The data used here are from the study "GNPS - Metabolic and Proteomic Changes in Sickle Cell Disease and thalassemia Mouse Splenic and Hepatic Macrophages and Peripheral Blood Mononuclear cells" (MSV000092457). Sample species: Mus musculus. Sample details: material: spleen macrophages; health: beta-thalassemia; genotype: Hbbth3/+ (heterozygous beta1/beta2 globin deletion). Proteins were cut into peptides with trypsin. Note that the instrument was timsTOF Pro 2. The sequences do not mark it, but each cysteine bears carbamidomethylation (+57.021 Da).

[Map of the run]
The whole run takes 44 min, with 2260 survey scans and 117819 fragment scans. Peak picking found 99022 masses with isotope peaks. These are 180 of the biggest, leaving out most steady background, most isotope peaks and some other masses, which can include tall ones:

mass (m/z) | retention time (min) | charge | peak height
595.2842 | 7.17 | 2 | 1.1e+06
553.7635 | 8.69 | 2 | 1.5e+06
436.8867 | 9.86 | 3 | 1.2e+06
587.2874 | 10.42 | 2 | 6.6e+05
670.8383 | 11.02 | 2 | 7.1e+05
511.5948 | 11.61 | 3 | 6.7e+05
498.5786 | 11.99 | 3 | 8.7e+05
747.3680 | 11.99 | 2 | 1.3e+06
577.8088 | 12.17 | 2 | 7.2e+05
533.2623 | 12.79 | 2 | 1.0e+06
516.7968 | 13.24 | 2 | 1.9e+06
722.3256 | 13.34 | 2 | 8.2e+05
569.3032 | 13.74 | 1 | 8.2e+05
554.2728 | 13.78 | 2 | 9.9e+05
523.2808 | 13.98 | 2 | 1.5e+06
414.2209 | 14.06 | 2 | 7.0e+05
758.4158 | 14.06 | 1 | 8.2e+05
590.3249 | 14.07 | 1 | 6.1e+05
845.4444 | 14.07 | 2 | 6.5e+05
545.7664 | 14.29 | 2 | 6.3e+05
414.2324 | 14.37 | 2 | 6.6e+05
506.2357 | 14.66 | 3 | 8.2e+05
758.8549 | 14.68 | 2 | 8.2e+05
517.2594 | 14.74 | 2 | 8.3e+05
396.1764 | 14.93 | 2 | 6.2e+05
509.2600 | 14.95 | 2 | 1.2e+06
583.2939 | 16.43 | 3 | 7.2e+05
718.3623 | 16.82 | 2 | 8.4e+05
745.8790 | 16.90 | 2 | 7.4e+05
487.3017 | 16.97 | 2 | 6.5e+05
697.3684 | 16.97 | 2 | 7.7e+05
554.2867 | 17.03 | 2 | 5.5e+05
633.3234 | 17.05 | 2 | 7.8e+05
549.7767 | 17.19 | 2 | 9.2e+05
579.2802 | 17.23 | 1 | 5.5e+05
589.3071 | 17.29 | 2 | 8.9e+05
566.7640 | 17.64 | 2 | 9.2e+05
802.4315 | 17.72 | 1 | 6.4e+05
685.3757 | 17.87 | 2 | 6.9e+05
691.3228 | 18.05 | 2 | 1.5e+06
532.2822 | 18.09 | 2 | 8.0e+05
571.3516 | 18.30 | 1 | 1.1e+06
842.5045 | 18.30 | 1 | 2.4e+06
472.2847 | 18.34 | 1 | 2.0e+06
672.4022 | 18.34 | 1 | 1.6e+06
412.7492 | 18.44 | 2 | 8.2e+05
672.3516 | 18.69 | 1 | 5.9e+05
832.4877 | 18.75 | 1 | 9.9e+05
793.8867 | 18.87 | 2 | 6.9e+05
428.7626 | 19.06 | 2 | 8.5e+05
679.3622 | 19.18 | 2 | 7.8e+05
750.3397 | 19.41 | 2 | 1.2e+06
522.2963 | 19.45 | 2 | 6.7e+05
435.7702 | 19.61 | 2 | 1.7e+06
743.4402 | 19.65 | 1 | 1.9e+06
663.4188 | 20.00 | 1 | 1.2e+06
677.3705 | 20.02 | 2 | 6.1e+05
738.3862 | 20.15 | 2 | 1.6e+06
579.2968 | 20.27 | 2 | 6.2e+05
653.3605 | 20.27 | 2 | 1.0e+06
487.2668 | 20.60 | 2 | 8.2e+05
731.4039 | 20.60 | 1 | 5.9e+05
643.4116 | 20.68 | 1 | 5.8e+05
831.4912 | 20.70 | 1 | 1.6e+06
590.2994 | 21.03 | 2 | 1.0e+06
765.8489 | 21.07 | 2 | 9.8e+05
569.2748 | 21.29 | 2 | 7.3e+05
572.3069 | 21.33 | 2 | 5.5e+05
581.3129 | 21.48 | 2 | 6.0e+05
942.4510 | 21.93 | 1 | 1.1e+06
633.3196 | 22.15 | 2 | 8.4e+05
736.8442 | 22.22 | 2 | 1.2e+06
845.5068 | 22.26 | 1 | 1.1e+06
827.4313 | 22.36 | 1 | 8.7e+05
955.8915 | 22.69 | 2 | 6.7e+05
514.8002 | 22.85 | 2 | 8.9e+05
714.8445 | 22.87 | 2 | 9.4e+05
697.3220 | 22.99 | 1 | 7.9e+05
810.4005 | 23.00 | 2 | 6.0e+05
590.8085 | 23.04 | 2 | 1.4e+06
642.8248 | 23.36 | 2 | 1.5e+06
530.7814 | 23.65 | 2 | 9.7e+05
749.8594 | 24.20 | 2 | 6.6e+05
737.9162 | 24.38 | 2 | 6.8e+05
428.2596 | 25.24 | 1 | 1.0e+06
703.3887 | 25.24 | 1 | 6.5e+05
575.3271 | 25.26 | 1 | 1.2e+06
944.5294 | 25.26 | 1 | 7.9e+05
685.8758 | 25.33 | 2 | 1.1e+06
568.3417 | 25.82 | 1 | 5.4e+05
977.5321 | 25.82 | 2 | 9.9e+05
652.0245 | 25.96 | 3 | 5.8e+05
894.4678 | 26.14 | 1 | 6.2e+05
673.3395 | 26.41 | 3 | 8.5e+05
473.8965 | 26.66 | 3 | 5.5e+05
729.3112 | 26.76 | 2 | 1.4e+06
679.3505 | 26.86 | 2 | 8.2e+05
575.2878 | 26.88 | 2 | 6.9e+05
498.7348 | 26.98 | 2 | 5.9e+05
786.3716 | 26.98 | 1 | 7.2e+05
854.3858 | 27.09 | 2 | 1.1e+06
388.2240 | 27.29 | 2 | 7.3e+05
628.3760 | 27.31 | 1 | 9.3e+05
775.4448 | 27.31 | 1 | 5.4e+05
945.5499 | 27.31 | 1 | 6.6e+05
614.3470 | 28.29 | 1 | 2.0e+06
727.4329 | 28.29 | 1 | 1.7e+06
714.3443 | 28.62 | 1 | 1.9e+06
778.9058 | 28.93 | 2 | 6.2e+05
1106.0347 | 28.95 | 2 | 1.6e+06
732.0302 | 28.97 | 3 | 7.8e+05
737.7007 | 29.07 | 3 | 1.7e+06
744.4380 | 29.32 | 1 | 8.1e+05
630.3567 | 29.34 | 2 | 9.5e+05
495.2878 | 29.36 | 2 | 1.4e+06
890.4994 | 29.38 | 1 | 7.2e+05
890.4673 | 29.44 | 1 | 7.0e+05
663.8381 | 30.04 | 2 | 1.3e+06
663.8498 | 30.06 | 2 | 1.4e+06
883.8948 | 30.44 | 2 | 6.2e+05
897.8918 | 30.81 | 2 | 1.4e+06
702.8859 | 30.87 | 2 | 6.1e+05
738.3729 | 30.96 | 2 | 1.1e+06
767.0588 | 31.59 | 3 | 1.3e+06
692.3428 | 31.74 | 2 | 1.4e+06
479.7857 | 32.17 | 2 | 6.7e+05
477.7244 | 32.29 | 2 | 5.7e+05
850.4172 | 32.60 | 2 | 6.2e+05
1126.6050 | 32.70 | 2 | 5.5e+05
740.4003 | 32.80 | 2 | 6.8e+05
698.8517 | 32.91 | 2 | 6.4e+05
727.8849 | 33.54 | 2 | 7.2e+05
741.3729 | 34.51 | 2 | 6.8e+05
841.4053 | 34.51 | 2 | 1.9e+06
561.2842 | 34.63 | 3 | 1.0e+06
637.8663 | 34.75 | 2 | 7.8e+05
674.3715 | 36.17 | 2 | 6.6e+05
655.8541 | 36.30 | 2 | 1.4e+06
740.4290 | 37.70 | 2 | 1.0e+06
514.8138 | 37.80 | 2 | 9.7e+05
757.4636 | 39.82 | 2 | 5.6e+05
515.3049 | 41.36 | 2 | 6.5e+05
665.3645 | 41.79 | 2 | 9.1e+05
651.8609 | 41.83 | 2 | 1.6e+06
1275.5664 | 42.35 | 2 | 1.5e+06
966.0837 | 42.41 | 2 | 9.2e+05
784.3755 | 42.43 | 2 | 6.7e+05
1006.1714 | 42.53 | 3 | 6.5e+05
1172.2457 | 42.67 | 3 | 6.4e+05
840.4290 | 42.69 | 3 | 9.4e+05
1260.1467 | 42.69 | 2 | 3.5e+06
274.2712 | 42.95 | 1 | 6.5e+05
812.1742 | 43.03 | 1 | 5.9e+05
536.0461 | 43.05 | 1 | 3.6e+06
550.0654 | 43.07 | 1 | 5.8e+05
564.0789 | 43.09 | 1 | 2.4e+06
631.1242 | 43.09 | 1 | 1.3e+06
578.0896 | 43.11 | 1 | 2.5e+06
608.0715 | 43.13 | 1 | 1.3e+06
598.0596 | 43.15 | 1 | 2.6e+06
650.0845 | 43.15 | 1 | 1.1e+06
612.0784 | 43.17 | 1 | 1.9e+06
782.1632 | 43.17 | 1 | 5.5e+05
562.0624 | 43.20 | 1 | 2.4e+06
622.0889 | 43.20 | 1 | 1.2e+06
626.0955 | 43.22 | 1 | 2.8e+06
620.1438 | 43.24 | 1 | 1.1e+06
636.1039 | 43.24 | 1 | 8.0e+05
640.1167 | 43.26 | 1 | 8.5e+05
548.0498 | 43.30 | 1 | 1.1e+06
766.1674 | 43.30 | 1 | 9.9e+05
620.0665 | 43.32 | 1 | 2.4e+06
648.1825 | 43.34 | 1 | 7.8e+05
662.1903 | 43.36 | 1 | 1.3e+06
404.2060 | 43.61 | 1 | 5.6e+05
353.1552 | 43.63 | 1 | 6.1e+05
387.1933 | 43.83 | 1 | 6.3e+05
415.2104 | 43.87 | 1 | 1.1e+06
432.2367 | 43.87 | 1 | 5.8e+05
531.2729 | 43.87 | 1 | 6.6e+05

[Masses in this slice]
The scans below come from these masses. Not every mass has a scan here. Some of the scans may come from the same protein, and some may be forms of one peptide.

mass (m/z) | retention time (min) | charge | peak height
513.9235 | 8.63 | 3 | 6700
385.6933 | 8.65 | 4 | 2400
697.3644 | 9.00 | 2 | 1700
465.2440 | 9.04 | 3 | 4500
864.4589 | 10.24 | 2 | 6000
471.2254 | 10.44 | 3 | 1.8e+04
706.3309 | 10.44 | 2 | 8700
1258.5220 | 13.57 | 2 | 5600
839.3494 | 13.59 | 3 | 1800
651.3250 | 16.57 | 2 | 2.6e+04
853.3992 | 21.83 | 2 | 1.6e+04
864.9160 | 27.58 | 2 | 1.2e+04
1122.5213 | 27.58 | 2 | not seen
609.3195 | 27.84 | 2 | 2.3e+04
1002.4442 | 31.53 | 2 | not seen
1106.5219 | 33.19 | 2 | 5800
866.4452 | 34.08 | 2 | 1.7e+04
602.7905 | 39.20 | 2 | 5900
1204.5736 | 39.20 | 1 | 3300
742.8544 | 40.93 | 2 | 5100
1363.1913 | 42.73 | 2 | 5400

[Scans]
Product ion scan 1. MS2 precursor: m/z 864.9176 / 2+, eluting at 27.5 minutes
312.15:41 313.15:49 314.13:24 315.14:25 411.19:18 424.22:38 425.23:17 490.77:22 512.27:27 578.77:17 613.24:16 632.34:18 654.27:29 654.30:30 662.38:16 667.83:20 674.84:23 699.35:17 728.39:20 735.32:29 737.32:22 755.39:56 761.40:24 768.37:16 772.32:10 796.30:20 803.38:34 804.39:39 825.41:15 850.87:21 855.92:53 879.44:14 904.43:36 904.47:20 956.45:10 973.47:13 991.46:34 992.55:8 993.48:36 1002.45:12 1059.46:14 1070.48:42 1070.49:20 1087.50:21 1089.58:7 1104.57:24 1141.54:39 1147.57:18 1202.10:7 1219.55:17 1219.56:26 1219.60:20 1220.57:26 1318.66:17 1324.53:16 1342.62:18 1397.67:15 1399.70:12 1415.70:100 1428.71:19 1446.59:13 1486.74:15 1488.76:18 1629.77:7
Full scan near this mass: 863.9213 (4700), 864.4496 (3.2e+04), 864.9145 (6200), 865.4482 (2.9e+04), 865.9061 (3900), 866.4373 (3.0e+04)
Ranked matches: {"[Acetyl]-AEAPVDLSTGDNLEQK": "99%"}
Peak assignments: b3 at 314.13 | b4 at 411.19 | int. PVDLS at 512.27 | y13-H2O^2 at 699.35 | y7 at 803.38 | b8 at 825.41 | prec-H2O^2 at 855.92 | y8 at 904.43 | y9-H2O at 973.47 | y9 at 991.46 | y10 at 1104.57 | y11 at 1219.60 | y12 at 1318.66 | y13-H2O at 1397.67 | y13 at 1415.70 | y14 at 1486.74

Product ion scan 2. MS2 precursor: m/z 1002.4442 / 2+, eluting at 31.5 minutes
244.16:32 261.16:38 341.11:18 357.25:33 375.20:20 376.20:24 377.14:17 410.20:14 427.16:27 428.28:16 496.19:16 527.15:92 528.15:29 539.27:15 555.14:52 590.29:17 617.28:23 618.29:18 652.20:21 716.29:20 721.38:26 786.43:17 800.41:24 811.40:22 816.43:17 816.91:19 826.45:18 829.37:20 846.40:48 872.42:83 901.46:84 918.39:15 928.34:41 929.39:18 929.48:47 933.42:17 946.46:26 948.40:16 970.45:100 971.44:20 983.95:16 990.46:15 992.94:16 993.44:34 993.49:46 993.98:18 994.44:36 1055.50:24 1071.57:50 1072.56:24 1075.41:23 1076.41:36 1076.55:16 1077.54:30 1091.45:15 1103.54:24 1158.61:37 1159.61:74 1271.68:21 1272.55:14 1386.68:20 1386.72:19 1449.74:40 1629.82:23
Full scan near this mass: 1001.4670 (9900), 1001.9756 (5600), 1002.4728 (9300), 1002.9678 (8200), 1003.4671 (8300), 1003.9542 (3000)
Ranked matches: {"CCN[Ammonia-loss]HPYLFPVAAM[Oxidation]EAPK": "35%"}
Peak assignments: y2 at 244.16 | a4 at 527.15 | b4 at 555.14 | b5 at 652.20 | b7 at 928.34 | b16^2 at 929.39 | y9 at 929.48 | prec-CH4SO^2 at 970.45 | prec-H2O^2 at 993.44 | b8 at 1075.41 | y10 at 1076.55 | y13 at 1449.74

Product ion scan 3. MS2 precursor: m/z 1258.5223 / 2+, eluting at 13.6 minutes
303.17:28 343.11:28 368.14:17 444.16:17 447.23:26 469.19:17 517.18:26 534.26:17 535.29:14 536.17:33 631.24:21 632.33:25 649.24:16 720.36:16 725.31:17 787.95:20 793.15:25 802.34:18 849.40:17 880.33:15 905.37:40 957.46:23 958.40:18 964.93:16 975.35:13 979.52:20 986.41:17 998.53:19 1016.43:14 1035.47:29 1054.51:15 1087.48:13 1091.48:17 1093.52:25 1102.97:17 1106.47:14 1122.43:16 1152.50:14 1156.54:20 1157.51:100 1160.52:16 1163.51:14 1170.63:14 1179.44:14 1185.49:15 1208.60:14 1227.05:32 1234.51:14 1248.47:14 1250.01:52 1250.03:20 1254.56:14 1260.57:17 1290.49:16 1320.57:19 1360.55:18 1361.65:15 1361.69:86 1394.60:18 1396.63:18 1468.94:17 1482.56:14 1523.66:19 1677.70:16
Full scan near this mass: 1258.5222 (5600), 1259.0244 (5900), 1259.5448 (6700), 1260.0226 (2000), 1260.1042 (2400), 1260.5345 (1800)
Ranked matches: {"GTM[Oxidation]DDISQEEGSSQGEESVSGSQR": "90%"}
Peak assignments: y4 at 447.23 | y5 at 534.26 | b5 at 536.17 | b6-H2O at 631.24 | b6 at 649.24 | y7 at 720.36 | y8 at 849.40 | y10 at 1035.47 | b10 at 1122.43 | y11 at 1163.51 | b11 at 1179.44 | b12-H2O at 1248.47 | prec-NH3^2 at 1250.01 | y13-NH3 at 1320.57 | y14 at 1394.60 | y15 at 1523.66

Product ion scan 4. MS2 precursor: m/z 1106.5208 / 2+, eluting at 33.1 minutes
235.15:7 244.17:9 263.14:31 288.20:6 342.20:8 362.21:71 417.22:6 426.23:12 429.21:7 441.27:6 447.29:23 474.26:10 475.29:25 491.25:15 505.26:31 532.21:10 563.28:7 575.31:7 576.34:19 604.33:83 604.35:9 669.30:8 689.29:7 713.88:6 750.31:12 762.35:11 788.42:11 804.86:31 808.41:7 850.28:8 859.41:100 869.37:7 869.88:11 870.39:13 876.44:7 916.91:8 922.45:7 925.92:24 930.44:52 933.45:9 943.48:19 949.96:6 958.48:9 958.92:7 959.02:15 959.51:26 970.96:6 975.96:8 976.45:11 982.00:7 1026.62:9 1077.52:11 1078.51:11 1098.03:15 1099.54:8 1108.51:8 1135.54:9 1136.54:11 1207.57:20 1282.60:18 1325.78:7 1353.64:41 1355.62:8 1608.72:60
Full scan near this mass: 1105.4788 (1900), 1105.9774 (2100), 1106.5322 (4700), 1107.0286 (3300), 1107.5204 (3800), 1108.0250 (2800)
Ranked matches: {"VYVIEPSSMEFAPCQVEAR": "99%"}
Peak assignments: a2 at 235.15 | b2 at 263.14 | int. VIE at 342.20 | b3 at 362.21 | a4 at 447.29 | y4 at 474.26 | b4 at 475.29 | int. YVIE at 505.26 | int. PSSME at 532.21 | a5 at 576.34 | b5 at 604.33 | y11^2 at 669.30 | y6 at 762.35 | b7 at 788.42 | y14^2 at 804.86 | y7 at 859.41 | y15^2 at 869.37 | y16-H2O^2 at 916.91 | y16^2 at 925.92 | y8 at 930.44 | y9 at 1077.52 | prec-NH3^2 at 1098.03 | b10 at 1135.54 | b10+i at 1136.54 | b11 at 1282.60 | b12 at 1353.64 | y14 at 1608.72

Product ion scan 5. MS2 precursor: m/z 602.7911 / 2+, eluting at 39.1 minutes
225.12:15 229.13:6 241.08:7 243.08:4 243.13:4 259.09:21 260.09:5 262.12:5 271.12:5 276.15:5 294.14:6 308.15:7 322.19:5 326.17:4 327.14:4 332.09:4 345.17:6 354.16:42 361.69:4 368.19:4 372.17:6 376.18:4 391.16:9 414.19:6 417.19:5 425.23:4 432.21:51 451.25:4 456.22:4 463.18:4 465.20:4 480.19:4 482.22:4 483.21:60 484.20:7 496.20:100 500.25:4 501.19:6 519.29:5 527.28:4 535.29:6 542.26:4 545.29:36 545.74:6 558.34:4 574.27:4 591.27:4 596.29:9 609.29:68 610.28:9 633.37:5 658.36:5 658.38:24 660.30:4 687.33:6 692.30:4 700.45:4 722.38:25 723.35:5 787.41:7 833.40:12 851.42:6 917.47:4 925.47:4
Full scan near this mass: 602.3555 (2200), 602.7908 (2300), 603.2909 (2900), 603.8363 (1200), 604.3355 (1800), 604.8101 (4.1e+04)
Ranked matches: {"[Gln->pyro-Glu]-QLEELLSDM[Oxidation]K": "99%"}
Peak assignments: b2 at 225.12 | y2 at 294.14 | a3 at 326.17 | y3-CH4SO at 345.17 | b3 at 354.16 | y6^2 at 361.69 | y3-H2O at 391.16 | y4-CH4SO at 432.21 | int. LSDM[Oxidation] at 463.18 | b4-H2O at 465.20 | y8-NH3^2 at 482.22 | b4 at 483.21 | y4 at 496.20 | y5-CH4SO at 545.29 | y5-H2O at 591.27 | b5 at 596.29 | y5 at 609.29 | y6-CH4SO at 658.38 | y6 at 722.38 | y7-CH4SO at 787.41 | y7-H2O at 833.40 | y7 at 851.42

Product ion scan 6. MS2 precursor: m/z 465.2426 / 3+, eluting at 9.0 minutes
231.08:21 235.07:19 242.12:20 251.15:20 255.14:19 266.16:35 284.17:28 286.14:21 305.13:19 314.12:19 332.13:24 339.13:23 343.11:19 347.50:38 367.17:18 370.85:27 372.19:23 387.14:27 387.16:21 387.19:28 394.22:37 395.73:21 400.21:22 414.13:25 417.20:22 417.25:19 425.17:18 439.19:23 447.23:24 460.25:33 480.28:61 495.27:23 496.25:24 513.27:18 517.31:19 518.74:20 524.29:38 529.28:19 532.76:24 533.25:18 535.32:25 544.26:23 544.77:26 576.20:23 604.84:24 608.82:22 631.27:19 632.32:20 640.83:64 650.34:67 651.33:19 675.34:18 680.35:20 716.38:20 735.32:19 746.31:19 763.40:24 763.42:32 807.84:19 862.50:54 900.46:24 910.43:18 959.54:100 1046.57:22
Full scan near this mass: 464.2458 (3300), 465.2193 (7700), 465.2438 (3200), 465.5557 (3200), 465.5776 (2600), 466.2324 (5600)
Ranked matches: {"ISM[Oxidation]SPVLHTQHK": "99%"}
Peak assignments: y2-H2O at 266.16 | int. HTQ at 367.17 | y3-H2O at 394.22 | y8^2 at 480.28 | y4-H2O at 495.27 | y4-NH3 at 496.25 | y4 at 513.27 | y5-H2O at 632.32 | y11^2 at 640.83 | y5 at 650.34 | y6 at 763.42 | y7 at 862.50 | y8 at 959.54 | y9 at 1046.57

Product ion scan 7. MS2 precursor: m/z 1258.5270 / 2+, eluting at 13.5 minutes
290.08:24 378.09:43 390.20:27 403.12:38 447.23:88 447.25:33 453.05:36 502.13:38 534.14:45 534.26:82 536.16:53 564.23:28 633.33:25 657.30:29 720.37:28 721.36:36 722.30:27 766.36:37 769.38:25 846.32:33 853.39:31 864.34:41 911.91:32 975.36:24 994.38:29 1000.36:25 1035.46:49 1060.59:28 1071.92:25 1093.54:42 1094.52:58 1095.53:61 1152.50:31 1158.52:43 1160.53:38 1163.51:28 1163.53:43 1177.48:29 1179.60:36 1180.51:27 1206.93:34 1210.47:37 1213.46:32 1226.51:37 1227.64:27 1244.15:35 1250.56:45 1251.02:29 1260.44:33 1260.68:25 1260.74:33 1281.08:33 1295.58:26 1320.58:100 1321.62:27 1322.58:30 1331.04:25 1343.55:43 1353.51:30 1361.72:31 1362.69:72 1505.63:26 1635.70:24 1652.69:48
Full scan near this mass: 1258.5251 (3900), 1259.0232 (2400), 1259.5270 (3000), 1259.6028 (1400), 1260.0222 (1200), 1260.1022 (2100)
The same precursor as scan 3 and at about the same time. Recurring here: that scan's b5, y4, y5, y7 and y10.
Ranked matches: {"GTM[Oxidation]DDISQEEGSSQGEESVSGSQR": "90%"}
Peak assignments: y3 at 390.20 | y4 at 447.23 | y5 at 534.26 | b5 at 536.16 | y6 at 633.33 | y7 at 720.37 | b8-H2O at 846.32 | b8 at 864.34 | b9-H2O at 975.36 | y10 at 1035.46 | y11 at 1163.53 | prec-CH4SO^2 at 1226.51 | y12 at 1250.56 | y13-NH3 at 1320.58 | b13 at 1353.51 | y15-H2O at 1505.63 | y16-NH3 at 1635.70 | y16 at 1652.69

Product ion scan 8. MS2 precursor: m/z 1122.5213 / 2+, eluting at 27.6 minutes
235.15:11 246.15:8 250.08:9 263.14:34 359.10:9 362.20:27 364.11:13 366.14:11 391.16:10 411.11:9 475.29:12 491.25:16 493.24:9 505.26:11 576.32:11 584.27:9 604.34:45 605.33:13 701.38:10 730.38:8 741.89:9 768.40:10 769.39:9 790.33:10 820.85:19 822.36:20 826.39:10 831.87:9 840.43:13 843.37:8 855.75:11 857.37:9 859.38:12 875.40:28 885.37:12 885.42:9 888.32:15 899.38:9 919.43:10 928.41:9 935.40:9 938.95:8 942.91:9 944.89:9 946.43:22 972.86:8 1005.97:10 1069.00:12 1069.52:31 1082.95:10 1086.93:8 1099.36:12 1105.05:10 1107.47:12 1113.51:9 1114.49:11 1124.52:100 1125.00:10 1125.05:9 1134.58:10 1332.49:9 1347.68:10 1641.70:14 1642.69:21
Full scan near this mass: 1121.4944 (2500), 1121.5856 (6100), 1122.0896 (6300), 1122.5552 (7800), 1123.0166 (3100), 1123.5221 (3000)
Relative to scan 4, the neutral mass is about 32.00 Da heavier. Recurring here: that scan's b2, b3, b4 and b5. Shifted by that mass, divided by the ion's charge: that scan's y14^2 to 820.85, y15^2 to 885.37.
Ranked matches: {"VYVIEPSSM[Oxidation]EFAP[Oxidation]CQVEAR": "85%"}
Peak assignments: a2 at 235.15 | y2 at 246.15 | b2 at 263.14 | b3 at 362.20 | int. SM[Oxidation]E at 364.11 | b4 at 475.29 | int. YVIE at 505.26 | b5 at 604.34 | b6 at 701.38 | y14^2 at 820.85 | y7 at 875.40 | y15^2 at 885.37 | y8-H2O at 928.41 | y8 at 946.43 | prec-H2O^2 at 1113.51 | b14 at 1642.69

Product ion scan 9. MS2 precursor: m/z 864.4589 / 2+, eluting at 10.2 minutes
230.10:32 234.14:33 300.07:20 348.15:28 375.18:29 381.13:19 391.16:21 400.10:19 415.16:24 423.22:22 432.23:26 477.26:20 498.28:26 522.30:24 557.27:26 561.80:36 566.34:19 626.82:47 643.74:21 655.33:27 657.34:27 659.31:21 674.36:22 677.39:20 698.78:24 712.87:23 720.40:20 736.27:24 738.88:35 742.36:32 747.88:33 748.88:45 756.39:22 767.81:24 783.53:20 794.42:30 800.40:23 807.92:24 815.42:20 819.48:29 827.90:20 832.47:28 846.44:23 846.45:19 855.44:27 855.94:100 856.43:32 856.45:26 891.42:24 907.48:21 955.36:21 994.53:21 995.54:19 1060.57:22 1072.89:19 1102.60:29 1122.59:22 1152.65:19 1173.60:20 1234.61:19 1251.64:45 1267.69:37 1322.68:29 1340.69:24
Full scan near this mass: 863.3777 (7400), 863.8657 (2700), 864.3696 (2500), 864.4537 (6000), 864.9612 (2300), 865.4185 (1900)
Ranked matches: {"RLHSAQTSIQEATASK": "90%"}
Peak assignments: y2 at 234.14 | b8-H2O^2 at 432.23 | y5 at 477.26 | b10^2 at 561.80 | b14-H2O^2 at 738.88 | b14^2 at 747.88 | b7 at 794.42 | prec-H2O^2 at 855.44 | prec-NH3^2 at 855.94 | b9 at 994.53 | b10 at 1122.59 | y12 at 1234.61 | b11 at 1251.64 | b12 at 1322.68

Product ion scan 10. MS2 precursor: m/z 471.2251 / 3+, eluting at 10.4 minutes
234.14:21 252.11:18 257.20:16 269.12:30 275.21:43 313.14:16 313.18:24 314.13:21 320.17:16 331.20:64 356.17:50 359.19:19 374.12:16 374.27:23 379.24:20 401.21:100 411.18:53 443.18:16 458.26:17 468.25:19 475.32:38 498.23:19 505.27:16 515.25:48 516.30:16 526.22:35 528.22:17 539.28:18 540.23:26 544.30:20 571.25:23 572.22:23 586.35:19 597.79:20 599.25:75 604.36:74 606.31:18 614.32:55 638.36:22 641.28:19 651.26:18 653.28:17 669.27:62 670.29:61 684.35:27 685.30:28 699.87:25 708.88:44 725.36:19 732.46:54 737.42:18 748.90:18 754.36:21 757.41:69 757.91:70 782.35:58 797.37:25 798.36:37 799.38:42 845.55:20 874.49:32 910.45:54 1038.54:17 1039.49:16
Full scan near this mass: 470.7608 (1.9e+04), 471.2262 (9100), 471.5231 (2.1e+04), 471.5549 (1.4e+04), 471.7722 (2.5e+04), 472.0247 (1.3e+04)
Ranked matches: {"AFHNEAQVNPER": "99%"}
Peak assignments: b3 at 356.17 | y3 at 401.21 | y4-NH3 at 498.23 | y4 at 515.25 | b5 at 599.25 | y5 at 614.32 | b6-NH3 at 653.28 | b6 at 670.29 | y6-NH3 at 725.36 | b7 at 798.36 | y9-NH3 at 1039.49

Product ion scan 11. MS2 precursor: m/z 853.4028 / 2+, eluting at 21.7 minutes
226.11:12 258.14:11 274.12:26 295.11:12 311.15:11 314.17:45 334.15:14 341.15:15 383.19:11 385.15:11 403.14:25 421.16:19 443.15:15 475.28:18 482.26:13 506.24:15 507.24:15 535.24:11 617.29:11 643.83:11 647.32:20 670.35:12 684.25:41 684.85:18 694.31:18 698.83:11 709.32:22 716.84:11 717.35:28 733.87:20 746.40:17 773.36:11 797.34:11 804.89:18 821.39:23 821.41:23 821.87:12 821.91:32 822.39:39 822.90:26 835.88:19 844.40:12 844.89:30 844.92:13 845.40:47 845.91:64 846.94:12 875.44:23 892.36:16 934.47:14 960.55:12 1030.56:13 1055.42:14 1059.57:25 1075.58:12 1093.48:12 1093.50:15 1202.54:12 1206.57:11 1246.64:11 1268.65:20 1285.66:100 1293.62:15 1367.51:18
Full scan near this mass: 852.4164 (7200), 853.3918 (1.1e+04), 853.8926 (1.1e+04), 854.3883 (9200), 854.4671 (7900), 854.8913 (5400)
Ranked matches: {"WSM[Oxidation]PELAEVEENKK": "90%"}
Peak assignments: b2 at 274.12 | int. ELA at 314.17 | b3-H2O at 403.14 | b3 at 421.16 | y6 at 746.40 | prec-CH4SO^2 at 821.41 | prec-CH4SO^2+i at 821.91 | prec-H2O^2 at 844.40 | prec-NH3^2 at 844.89 | y7 at 875.44 | y9 at 1059.57 | y11-NH3 at 1268.65 | y11 at 1285.66

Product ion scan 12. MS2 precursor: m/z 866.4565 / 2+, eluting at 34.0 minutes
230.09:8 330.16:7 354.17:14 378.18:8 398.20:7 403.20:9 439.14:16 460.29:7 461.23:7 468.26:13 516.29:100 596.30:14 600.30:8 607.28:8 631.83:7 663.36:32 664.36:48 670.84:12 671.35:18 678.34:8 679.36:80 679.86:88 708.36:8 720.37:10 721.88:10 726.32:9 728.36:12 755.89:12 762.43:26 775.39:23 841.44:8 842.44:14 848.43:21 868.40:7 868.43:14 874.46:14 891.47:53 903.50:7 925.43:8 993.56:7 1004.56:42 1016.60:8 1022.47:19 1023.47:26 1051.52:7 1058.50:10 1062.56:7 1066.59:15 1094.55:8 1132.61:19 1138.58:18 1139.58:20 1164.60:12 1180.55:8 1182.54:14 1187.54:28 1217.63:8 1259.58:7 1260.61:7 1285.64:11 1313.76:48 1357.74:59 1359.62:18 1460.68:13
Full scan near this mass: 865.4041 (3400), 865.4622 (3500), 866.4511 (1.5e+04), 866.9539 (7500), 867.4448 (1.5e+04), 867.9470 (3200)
Ranked matches: {"VSSTPQQIEVFPPFR": "99%"}
Peak assignments: int. PQQ at 354.17 | y4 at 516.29 | int. PQQIE at 596.30 | b6 at 600.30 | y5 at 663.36 | y11-NH3^2 at 670.84 | y11-NH3^2+i at 671.35 | y11^2 at 679.36 | y11^2+i at 679.86 | b7 at 728.36 | y6 at 762.43 | b8 at 841.44 | y7 at 891.47 | y8 at 1004.56 | y9 at 1132.61 | y11 at 1357.74

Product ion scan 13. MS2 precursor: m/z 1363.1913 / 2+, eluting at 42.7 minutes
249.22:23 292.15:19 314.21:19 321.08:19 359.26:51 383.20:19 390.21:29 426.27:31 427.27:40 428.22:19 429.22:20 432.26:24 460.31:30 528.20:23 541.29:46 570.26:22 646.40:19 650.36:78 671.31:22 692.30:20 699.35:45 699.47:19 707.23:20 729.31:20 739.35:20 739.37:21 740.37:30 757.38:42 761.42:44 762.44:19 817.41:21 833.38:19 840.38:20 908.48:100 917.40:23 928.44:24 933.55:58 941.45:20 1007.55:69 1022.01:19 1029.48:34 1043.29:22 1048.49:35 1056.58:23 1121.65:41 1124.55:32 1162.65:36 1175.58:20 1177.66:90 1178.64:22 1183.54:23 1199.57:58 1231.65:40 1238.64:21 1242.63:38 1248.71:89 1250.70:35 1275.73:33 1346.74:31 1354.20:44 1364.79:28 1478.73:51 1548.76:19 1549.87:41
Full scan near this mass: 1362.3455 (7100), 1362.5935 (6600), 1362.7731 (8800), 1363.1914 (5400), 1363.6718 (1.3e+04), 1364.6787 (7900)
Ranked matches: {"IQALDSEGNTFSTLAGLVFDWTIVK": "99%"}
Peak assignments: y3 at 359.26 | b4 at 426.27 | int. QALD at 428.22 | y4 at 460.31 | b5 at 541.29 | y5 at 646.40 | b7-H2O at 739.37 | b7 at 757.38 | y6 at 761.42 | y7 at 908.48 | b9 at 928.44 | y8 at 1007.55 | b10 at 1029.48 | y10 at 1177.66 | y23^2 at 1242.63 | y11 at 1248.71 | prec-H2O^2 at 1354.20 | b15 at 1548.76 | y14 at 1549.87

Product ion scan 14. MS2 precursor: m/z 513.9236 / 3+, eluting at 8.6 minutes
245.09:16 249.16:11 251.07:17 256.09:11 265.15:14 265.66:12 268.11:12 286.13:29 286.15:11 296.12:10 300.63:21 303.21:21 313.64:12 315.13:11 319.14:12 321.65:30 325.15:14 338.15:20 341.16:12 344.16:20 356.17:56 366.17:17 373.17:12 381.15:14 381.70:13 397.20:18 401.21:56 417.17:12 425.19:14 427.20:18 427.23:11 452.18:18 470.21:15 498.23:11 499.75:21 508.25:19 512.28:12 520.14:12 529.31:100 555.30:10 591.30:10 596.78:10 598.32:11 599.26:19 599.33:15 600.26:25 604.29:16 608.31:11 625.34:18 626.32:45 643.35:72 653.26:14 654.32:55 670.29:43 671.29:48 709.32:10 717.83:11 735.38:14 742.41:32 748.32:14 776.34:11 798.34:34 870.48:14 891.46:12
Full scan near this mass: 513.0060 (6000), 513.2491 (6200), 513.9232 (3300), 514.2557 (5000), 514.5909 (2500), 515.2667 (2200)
Compared with scan 10, this peptide measures about 128.10 Da heavier. Recurring here: scan 10's b3, b5, b6 and b7. Moved by the same mass: scan 10's y3 to 529.31 (y4 here), y4 to 643.35 (y5 here), y5 to 742.41 (y6 here).
Ranked matches: {"AFHNEAQVNPERK": "99%"}
Peak assignments: b3 at 356.17 | y7-NH3^2 at 427.23 | int. HNEA at 452.18 | b4 at 470.21 | prec-NH3^3 at 508.25 | y4-NH3 at 512.28 | y4 at 529.31 | b5 at 599.26 | y5-H2O at 625.34 | y5-NH3 at 626.32 | y5 at 643.35 | b6-NH3 at 653.26 | b6 at 670.29 | y6 at 742.41 | b7 at 798.34 | y7 at 870.48

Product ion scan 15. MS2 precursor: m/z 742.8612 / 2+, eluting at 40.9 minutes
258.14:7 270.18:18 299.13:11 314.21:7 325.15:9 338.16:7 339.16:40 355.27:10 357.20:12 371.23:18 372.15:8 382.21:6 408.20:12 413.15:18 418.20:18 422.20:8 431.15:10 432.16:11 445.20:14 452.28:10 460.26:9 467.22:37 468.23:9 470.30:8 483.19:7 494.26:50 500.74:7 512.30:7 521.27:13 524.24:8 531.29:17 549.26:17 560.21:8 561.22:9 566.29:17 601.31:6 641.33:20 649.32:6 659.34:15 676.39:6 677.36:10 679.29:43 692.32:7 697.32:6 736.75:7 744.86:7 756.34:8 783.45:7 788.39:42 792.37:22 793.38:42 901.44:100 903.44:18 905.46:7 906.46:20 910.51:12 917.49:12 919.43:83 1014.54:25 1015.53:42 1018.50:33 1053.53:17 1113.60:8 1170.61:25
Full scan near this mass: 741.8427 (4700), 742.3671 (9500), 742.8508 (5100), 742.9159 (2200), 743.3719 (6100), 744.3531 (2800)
Ranked matches: {"[Glu->pyro-Glu]-ELNQVMEQLGDAR": "75%"}
Peak assignments: b3 at 339.16 | y4 at 418.20 | b4 at 467.22 | y5 at 531.29 | b5-NH3 at 549.26 | b5 at 566.29 | y6-H2O at 641.33 | y6 at 659.34 | b6 at 697.32 | y7 at 788.39 | y8 at 919.43 | y9 at 1018.50

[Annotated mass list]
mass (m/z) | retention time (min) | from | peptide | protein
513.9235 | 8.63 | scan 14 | AFHNEAQVNPERK | Tcp1
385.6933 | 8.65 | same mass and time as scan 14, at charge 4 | AFHNEAQVNPERK | Tcp1
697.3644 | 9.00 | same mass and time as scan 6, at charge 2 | ISM[Oxidation]SPVLHTQHK | Nup210
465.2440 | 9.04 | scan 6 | ISM[Oxidation]SPVLHTQHK | Nup210
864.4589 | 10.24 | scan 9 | RLHSAQTSIQEATASK | Nup210
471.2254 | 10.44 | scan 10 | AFHNEAQVNPER | Tcp1
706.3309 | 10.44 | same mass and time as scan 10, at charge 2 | AFHNEAQVNPER | Tcp1
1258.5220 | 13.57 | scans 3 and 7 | GTM[Oxidation]DDISQEEGSSQGEESVSGSQR | Smc1a
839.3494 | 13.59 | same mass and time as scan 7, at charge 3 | GTM[Oxidation]DDISQEEGSSQGEESVSGSQR | Smc1a
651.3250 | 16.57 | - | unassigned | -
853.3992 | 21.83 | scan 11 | WSM[Oxidation]PELAEVEENKK | Chd4
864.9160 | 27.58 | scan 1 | [Acetyl]-AEAPVDLSTGDNLEQK | Zbp1
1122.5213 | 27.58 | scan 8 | VYVIEPSSM[Oxidation]EFAP[Oxidation]CQVEAR | Nup210
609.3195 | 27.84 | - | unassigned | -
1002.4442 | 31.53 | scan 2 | CCN[Ammonia-loss]HPYLFPVAAM[Oxidation]EAPK (only a guess) | Chd4, if the peptide is right
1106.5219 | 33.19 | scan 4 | VYVIEPSSMEFAPCQVEAR | Nup210
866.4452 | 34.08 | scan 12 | VSSTPQQIEVFPPFR | Nup210
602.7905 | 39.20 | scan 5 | [Gln->pyro-Glu]-QLEELLSDM[Oxidation]K | Chd4 (or a close relative)
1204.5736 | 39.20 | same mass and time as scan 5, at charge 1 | [Gln->pyro-Glu]-QLEELLSDM[Oxidation]K | Chd4 (or a close relative)
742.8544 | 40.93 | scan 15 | [Glu->pyro-Glu]-ELNQVMEQLGDAR (uncertain) | Smc1a, if the peptide is right
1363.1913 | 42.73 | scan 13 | IQALDSEGNTFSTLAGLVFDWTIVK | Nup210

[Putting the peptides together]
- Scans 4, 6, 8, 9, 12 and 13: 5 peptides of Nuclear pore membrane glycoprotein 210 (Nup210, Q9QY81). These scans cover residues 139-163, 530-548, 1068-1082, 1379-1390 and 1561-1576 of its 1886 residues.
- Scans 5 and 11: 2 peptides of Chromodomain-helicase-DNA-binding protein 4 (Chd4, Q6PDQ2). These scans cover residues 1509-1522 and 1859-1868 of its 1915 residues. 1 of the peptides could also come from a close relative. Scan 2 may belong here too.
- Scans 10 and 14: 2 peptides of T-complex protein 1 subunit alpha (Tcp1, P11983). These scans cover residues 469-481 of its 556 residues.